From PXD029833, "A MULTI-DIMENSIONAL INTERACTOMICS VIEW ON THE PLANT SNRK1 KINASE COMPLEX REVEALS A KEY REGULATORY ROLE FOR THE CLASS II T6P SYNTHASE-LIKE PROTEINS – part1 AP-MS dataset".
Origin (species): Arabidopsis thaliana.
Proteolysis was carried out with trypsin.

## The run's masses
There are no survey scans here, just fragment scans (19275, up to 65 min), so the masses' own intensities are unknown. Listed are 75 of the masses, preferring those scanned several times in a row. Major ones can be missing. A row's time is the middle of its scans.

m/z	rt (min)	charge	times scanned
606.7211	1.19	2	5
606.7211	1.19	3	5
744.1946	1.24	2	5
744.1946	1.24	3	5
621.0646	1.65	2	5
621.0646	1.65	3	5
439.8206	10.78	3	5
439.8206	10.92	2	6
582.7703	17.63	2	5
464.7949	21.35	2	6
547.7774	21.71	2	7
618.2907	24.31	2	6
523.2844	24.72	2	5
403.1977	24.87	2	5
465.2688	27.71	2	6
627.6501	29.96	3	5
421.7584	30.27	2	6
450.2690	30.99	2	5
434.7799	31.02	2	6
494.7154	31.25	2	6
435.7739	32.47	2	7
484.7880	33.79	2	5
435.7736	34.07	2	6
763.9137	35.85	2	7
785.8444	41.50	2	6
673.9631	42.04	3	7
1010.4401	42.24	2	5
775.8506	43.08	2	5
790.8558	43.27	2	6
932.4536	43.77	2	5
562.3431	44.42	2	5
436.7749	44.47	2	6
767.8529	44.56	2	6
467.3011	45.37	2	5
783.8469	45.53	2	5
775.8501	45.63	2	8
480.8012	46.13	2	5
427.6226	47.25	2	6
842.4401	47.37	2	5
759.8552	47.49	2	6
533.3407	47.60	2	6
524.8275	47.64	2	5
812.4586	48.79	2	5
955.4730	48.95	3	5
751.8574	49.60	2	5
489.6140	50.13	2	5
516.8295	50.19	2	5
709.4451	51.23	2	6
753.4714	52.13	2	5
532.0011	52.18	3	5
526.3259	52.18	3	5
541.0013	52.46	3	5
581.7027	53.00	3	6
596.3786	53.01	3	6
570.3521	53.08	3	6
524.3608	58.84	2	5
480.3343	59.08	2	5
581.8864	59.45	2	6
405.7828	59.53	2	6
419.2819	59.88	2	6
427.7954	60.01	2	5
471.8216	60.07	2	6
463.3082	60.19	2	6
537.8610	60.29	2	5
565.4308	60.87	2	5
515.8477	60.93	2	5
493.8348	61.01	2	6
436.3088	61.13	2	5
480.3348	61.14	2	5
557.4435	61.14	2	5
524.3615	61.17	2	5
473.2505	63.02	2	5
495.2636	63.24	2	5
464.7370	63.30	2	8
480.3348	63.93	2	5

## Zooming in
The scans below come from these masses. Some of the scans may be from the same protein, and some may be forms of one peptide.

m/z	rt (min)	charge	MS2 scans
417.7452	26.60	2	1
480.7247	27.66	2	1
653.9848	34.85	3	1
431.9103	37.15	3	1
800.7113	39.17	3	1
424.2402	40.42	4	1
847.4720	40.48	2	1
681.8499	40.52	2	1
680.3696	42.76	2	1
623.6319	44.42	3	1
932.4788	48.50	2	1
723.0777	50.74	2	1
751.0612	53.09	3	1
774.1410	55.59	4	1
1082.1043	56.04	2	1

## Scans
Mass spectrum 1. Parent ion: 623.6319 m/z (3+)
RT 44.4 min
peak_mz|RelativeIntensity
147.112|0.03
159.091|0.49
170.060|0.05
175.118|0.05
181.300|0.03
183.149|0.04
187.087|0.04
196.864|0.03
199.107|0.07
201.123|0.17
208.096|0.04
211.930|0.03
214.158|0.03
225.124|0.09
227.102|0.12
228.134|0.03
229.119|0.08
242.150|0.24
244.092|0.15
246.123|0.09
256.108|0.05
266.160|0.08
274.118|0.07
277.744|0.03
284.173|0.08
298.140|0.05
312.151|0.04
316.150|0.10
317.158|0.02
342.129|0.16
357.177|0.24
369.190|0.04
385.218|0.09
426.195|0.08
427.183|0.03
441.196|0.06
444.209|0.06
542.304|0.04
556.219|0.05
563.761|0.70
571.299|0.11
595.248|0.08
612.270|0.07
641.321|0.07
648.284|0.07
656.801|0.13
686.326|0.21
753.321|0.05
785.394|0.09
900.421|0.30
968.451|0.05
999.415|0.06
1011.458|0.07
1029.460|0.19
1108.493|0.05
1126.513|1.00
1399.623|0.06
Match: LQDISWPEDVDWTHK - firm
Protein: Probable rRNA-processing protein EBP2 homolog (EBP2, Q9LUJ5)
Matched peaks:
- y1+, 147.112
- y2+, 284.173
- y3+, 385.218
- y4+, 571.299
- y5+, 686.326
- y6+, 785.394
- y7+, 900.421
- y8+, 1029.460
- y9+, 1126.513
- y9++, 563.761
- y10++, 656.801
- y11+, 1399.623
- b2+, 242.150
- b3+, 357.177
- y2-H2O+, 266.160
- y8-H2O+, 1011.458
- y10-NH3++, 648.284
- b2-NH3+, 225.124
- a2+, 214.158
- internal-PE-CO, 199.107
- internal-IS, 201.123
- internal-PE, 227.102
- internal-DI, 229.119
- internal-QD, 244.092
- internal-SW-CO, 246.123
- internal-SW-H2O, 256.108
- internal-SW, 274.118
- internal-DIS-H2O, 298.140
- internal-DIS, 316.150
- internal-PED, 342.129
- internal-PEDV, 441.196
- internal-QDIS, 444.209
- imm W, 159.091

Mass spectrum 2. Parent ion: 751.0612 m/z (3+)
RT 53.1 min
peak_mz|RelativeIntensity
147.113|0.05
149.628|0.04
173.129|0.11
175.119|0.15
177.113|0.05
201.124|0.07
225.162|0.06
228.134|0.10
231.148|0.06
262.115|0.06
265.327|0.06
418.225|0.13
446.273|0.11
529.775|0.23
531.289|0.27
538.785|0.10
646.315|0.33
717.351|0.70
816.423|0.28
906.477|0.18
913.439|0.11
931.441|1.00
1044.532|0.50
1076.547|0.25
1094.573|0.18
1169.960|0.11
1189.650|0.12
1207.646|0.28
Match: KFAVQNFATSLLDVADNLER - firm
Protein: GrpE protein homolog 1, mitochondrial (Mge1, Q9FLP3)
Matched peaks:
- y1+, 175.119
- y4+, 531.289
- y5+, 646.315
- y6+, 717.351
- y7+, 816.423
- y8+, 931.441
- y9+, 1044.532
- b4+, 446.273
- b7++, 418.225
- b8+, 906.477
- b10+, 1094.573
- b11+, 1207.646
- y8-H2O+, 913.439
- b10-H2O+, 1076.547
- b10-H2O++, 538.785
- b11-H2O+, 1189.650
- internal-SL-CO, 173.129
- internal-SL, 201.124
- internal-VQ, 228.134

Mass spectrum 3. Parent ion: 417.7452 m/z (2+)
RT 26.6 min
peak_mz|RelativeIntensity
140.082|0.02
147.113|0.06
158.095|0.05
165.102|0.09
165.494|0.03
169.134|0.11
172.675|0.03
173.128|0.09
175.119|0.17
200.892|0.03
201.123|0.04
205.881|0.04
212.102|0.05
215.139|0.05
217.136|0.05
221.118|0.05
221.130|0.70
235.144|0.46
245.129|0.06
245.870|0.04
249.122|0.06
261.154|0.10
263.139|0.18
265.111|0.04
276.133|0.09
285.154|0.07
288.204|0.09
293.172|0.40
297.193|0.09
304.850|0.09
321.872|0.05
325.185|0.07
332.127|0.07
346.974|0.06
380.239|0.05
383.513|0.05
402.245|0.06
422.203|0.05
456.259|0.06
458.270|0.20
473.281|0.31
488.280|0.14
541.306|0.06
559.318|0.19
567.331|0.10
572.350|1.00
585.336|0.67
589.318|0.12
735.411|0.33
Match: VYVANIR - firm
Protein: At1g69680/T6C23_12 (At1g69680, Q94C15)
Matched peaks:
- y1+, 175.119
- y2+, 288.204
- y3+, 402.245
- y4+, 473.281
- y5+, 572.350
- y6+, 735.411
- b2+, 263.139
- y1-NH3+, 158.095
- y4-NH3+, 456.259
- b2-H2O+, 245.129
- a2+, 235.144
- internal-VAN, 285.154

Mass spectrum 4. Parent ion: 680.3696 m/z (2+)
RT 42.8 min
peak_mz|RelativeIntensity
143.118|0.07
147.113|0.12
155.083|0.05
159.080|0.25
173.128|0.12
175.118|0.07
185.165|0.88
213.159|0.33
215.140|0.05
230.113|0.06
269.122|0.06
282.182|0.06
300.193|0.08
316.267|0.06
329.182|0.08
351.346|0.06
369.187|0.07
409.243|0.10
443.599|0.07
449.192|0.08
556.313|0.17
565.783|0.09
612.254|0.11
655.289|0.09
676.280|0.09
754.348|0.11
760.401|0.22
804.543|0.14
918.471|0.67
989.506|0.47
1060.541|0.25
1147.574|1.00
Match: LVSAAGTGFFYVK - firm
Protein: 50S ribosomal protein L33, chloroplastic (AT9943_LOCUS19511, A0A5S9Y5R4)
Matched peaks:
- y1+, 147.113
- y3+, 409.243
- y4+, 556.313
- y6+, 760.401
- y8+, 918.471
- y9+, 989.506
- y10+, 1060.541
- y11+, 1147.574
- b2+, 213.159
- b3+, 300.193
- y11-NH3++, 565.783
- b3-H2O+, 282.182
- a2+, 185.165
- internal-SAA, 230.113
- internal-VSAA, 329.182

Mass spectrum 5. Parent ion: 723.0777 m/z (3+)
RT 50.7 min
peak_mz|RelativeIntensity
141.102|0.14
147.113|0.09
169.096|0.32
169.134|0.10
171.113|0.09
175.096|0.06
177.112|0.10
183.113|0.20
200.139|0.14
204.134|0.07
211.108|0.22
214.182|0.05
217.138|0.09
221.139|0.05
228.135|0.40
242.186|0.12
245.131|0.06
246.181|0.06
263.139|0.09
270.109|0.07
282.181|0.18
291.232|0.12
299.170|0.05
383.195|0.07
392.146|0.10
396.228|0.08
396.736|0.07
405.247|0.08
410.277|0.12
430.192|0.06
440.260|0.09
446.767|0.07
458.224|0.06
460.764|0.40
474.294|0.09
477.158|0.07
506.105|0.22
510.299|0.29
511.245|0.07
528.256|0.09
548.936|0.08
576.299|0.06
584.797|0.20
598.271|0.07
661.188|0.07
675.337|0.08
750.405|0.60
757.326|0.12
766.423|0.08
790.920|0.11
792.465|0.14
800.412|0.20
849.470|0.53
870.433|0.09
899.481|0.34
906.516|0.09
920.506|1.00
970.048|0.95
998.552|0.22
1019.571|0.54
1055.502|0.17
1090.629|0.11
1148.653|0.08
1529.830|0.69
Match: LNPALKPGDIQVAVFEDIVK picked at isotope +1 - firm
Protein: Protein TIC 22-like, chloroplastic (TIC22L, F4J469)
Matched peaks:
- y1+, 147.113
- y2+, 246.181
- y4+, 474.294
- y6+, 750.405
- y7+, 849.470
- y8+, 920.506
- y8++, 460.764
- y14+, 1529.830
- y18++, 970.048
- b2+, 228.135
- b4+, 396.228
- b9+, 906.516
- b10+, 1019.571
- b10++, 510.299
- b2-NH3+, 211.108
- a2+, 200.139
- internal-PA-CO, 141.102
- internal-PA, 169.096
- internal-VA, 171.113
- internal-LK, 242.186
- internal-PGD, 270.109
- internal-PAL, 282.181
- internal-QVA, 299.170
- internal-PGDI, 383.195
- internal-FED, 392.146
- internal-PALK, 410.277

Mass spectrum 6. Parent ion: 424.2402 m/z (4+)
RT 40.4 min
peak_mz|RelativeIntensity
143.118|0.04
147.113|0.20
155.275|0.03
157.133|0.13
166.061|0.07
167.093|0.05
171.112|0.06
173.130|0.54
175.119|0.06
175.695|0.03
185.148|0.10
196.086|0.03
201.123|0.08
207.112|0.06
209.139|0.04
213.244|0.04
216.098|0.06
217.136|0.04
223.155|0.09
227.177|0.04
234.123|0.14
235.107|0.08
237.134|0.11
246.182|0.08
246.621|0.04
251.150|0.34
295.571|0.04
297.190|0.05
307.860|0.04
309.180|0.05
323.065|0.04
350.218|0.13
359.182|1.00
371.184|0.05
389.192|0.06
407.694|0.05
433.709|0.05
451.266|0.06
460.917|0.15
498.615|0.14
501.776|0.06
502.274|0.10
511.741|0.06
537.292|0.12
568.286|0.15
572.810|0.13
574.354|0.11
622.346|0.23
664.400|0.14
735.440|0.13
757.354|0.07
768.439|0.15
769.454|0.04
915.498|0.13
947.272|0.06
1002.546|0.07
Match: SLLHVAASFGHSQIVK - firm
Protein: Putative ankyrin (At2g03430, Q9ZQ79)
Matched peaks:
- y1+, 147.113
- y2+, 246.182
- y5+, 574.354
- y7+, 768.439
- y8+, 915.498
- y9+, 1002.546
- y9++, 501.776
- y10++, 537.292
- y11++, 572.810
- y12++, 622.346
- y13+++, 460.917
- y14+++, 498.615
- b2+, 201.123
- b4+, 451.266
- a2+, 173.130
- internal-LHV, 350.218

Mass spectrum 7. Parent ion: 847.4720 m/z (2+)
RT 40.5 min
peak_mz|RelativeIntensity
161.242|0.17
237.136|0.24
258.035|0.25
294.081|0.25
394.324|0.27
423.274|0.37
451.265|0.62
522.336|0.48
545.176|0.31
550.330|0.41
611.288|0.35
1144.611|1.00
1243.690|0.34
Match: SLLHVAASFGHSQIVK - tentative
Protein: Putative ankyrin (At2g03430, Q9ZQ79), if the peptide is right
Matched peaks:
- y11+, 1144.611
- y12+, 1243.690
- b4+, 451.265
- b5+, 550.330
- a4+, 423.274
- a5+, 522.336
- internal-HV, 237.136

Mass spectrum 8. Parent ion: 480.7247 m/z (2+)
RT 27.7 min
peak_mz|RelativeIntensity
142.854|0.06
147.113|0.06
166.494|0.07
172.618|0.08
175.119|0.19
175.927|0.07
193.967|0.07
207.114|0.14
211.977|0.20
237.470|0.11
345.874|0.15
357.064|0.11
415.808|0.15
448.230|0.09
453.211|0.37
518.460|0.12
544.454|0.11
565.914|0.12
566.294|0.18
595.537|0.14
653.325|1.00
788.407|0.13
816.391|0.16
Match: SGYSLYDR - firm
Protein: GrpE protein homolog 1, mitochondrial (Mge1, Q9FLP3)
Matched peaks:
- y1+, 175.119
- y3+, 453.211
- y4+, 566.294
- y5+, 653.325
- y6+, 816.391

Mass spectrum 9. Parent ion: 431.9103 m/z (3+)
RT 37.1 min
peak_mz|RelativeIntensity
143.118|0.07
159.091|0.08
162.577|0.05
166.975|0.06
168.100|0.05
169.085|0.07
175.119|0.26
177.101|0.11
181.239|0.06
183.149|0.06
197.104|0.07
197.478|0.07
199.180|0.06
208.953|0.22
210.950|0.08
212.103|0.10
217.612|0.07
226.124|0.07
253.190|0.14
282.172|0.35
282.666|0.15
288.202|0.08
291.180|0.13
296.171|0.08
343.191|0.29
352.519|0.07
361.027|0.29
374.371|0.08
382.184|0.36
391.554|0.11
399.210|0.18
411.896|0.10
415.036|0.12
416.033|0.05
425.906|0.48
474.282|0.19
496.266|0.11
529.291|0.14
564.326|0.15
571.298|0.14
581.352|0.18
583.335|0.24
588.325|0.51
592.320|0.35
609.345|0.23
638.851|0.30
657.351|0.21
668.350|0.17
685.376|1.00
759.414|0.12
Match: QNRPIPNWIR - firm
Protein: Large ribosomal subunit protein eL39y (RPL39B, Q8L8W6)
Matched peaks:
- y1+, 175.119
- y2+, 288.202
- y3+, 474.282
- y4+, 588.325
- y5+, 685.376
- y5++, 343.191
- y9++, 583.335
- b3+, 399.210
- b4+, 496.266
- b5+, 609.345
- y4-NH3+, 571.298
- y5-NH3+, 668.350
- b3-NH3+, 382.184
- b5-NH3+, 592.320
- b5-H2O++, 296.171
- a5+, 581.352
- parent-H2O+++, 425.906
- internal-PN, 212.103
- imm W, 159.091

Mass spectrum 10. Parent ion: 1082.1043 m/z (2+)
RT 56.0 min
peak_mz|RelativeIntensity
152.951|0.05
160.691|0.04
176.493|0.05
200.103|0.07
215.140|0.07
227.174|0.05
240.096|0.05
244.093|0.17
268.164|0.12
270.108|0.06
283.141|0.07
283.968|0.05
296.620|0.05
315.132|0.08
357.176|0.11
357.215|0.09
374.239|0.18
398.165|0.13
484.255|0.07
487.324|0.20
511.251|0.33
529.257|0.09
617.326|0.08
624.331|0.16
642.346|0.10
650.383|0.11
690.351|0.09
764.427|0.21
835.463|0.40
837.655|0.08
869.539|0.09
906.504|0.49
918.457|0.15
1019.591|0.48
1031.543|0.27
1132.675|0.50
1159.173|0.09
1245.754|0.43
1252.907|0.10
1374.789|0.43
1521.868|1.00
Match: IDQATLFELILAANYLNIK - firm
Protein: SKP1-like protein 1A (SKP1A, Q39255)
Matched peaks:
- y3+, 374.239
- y4+, 487.324
- y5+, 650.383
- y6+, 764.427
- y7+, 835.463
- y8+, 906.504
- y9+, 1019.591
- y10+, 1132.675
- y11+, 1245.754
- y12+, 1374.789
- y13+, 1521.868
- b3+, 357.176
- b5+, 529.257
- b6+, 642.346
- b8+, 918.457
- b9+, 1031.543
- y3-NH3+, 357.215
- b5-H2O+, 511.251
- b6-H2O+, 624.331
- internal-QA, 200.103
- internal-TL, 215.140
- internal-LI, 227.174
- internal-DQ, 244.093
- internal-DQA, 315.132

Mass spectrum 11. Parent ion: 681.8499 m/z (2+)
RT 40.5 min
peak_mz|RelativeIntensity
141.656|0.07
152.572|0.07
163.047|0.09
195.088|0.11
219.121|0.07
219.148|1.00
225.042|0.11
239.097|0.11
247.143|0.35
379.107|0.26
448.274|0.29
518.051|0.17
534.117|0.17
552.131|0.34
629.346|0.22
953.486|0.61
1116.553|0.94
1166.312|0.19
Match: VFYGSDFVTVTK - good
Protein: NifU-like protein 5, mitochondrial (NIFU5, Q9C8J2)
Matched peaks:
- y4+, 448.274
- y9+, 953.486
- y10+, 1116.553
- b2+, 247.143
- a2+, 219.148

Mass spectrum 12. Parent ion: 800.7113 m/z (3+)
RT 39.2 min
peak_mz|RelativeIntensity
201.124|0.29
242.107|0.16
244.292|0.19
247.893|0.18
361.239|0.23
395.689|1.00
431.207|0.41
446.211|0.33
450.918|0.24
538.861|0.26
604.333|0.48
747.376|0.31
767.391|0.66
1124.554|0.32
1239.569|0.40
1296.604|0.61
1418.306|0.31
Match: TAPDGSPPPAAAAGDEDIYSIDAAK - tentative
Protein: hypothetical protein (AT9943_LOCUS7684, A0A7G2E904), if the peptide is right
Matched peaks:
- y6+, 604.333
- y7+, 767.391
- y10+, 1124.554
- y11+, 1239.569
- y12+, 1296.604
- y2-NH3+, 201.124

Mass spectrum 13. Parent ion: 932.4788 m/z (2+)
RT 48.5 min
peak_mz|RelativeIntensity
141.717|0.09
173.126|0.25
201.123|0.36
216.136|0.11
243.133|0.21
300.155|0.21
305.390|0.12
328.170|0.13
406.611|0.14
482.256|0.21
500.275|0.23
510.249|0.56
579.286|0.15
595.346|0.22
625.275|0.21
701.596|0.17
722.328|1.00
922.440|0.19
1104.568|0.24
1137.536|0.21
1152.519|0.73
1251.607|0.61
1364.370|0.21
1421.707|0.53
Match: TVIEGLVTESLPN(deam)GMFR - firm
Protein: Translation initiation factor IF-1, chloroplastic (At4g11175, O82499)
Matched peaks:
- y4+, 510.249
- y5+, 625.275
- y6+, 722.328
- y8+, 922.440
- y11+, 1251.607
- y13+, 1421.707
- b2+, 201.123
- b5+, 500.275
- b5-H2O+, 482.256
- b6-H2O+, 595.346
- a2+, 173.126
- internal-IE, 243.133
- internal-IEG, 300.155

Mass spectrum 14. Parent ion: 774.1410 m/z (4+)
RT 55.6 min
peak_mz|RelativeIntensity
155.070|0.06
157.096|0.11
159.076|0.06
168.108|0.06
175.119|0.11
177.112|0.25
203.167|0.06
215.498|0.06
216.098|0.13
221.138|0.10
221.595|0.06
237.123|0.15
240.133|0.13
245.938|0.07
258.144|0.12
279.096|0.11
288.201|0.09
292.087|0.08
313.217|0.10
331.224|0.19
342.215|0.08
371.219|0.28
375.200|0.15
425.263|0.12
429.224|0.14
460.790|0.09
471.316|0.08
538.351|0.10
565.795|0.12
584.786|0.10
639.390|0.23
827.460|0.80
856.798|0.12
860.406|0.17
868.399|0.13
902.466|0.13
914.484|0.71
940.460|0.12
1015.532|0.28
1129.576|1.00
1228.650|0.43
Match: VGTYDTQLVEHFFQSLVNTSGMTLHIR - good
Protein: Imidazoleglycerol-phosphate dehydratase 1, chloroplastic (HISN5A, P34047) (or a close relative)
Matched peaks:
- y1+, 175.119
- y2+, 288.201
- y3+, 425.263
- y4+, 538.351
- y5+, 639.390
- y7+, 827.460
- y8+, 914.484
- y9+, 1015.532
- y10+, 1129.576
- y11+, 1228.650
- b2+, 157.096
- b3+, 258.144
- b3-H2O+, 240.133
- b8-H2O+, 860.406
- b15-NH3++, 868.399
- internal-GT, 159.076
- internal-QS, 216.098
- internal-YD, 279.096

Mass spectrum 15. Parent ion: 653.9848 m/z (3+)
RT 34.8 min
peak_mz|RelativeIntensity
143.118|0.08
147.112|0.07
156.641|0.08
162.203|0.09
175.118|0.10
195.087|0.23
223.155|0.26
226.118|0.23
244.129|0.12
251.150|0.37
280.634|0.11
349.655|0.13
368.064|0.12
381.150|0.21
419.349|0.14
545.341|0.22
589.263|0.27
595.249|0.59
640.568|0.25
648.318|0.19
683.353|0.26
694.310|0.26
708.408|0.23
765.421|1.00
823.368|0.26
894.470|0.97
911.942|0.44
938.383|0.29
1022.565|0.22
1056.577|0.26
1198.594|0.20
Match: HGADVDVEDKEGYTVLGR - firm
Protein: Putative ankyrin (At2g03430, Q9ZQ79)
Matched peaks:
- y1+, 175.118
- y5+, 545.341
- y6+, 708.408
- y7+, 765.421
- y8+, 894.470
- y9+, 1022.565
- y12++, 683.353
- y17++, 911.942
- b2+, 195.087
- b4+, 381.150
- b6+, 595.249
- b7+, 694.310
- b8+, 823.368
- b9+, 938.383
- b11-H2O++, 589.263
- parent-NH3+++, 648.318
- internal-DK, 244.129

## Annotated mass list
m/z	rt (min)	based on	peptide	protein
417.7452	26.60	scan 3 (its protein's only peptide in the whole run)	VYVANIR	At1g69680/T6C23_12 (Q94C15) (rests on one peptide)
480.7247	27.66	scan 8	SGYSLYDR	Mge1
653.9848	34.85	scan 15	HGADVDVEDKEGYTVLGR	Putative ankyrin (Q9ZQ79)
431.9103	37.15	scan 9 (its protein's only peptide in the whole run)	QNRPIPNWIR	RPL39B (rests on one peptide)
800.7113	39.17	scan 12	TAPDGSPPPAAAAGDEDIYSIDAAK (uncertain)	hypothetical protein (A0A7G2E904), if the peptide is right
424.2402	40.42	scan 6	SLLHVAASFGHSQIVK	Putative ankyrin (Q9ZQ79)
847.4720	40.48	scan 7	SLLHVAASFGHSQIVK (uncertain)	Putative ankyrin (Q9ZQ79), if the peptide is right
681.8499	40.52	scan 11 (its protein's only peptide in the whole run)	VFYGSDFVTVTK	NIFU5 (rests on one peptide)
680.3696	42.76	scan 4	LVSAAGTGFFYVK	50S ribosomal protein L33, chloroplastic (A0A5S9Y5R4)
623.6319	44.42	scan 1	LQDISWPEDVDWTHK	EBP2
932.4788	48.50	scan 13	TVIEGLVTESLPN(deam)GMFR	At4g11175
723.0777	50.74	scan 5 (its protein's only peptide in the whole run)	LNPALKPGDIQVAVFEDIVK picked at isotope +1	TIC22L (rests on one peptide)
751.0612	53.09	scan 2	KFAVQNFATSLLDVADNLER	Mge1
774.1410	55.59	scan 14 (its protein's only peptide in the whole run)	VGTYDTQLVEHFFQSLVNTSGMTLHIR	HISN5A (or a close relative) (rests on one peptide)
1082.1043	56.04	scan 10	IDQATLFELILAANYLNIK	SKP1A

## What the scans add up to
- Scans 2 and 8: 2 peptides of GrpE protein homolog 1, mitochondrial (Mge1, Q9FLP3). These scans cover residues 167-186 and 271-278 of its 302 residues.
- Scans 6 and 15: 2 peptides of Putative ankyrin (At2g03430, Q9ZQ79). These scans cover residues 49-64 and 211-228 of its 247 residues. Scan 7 may belong here too.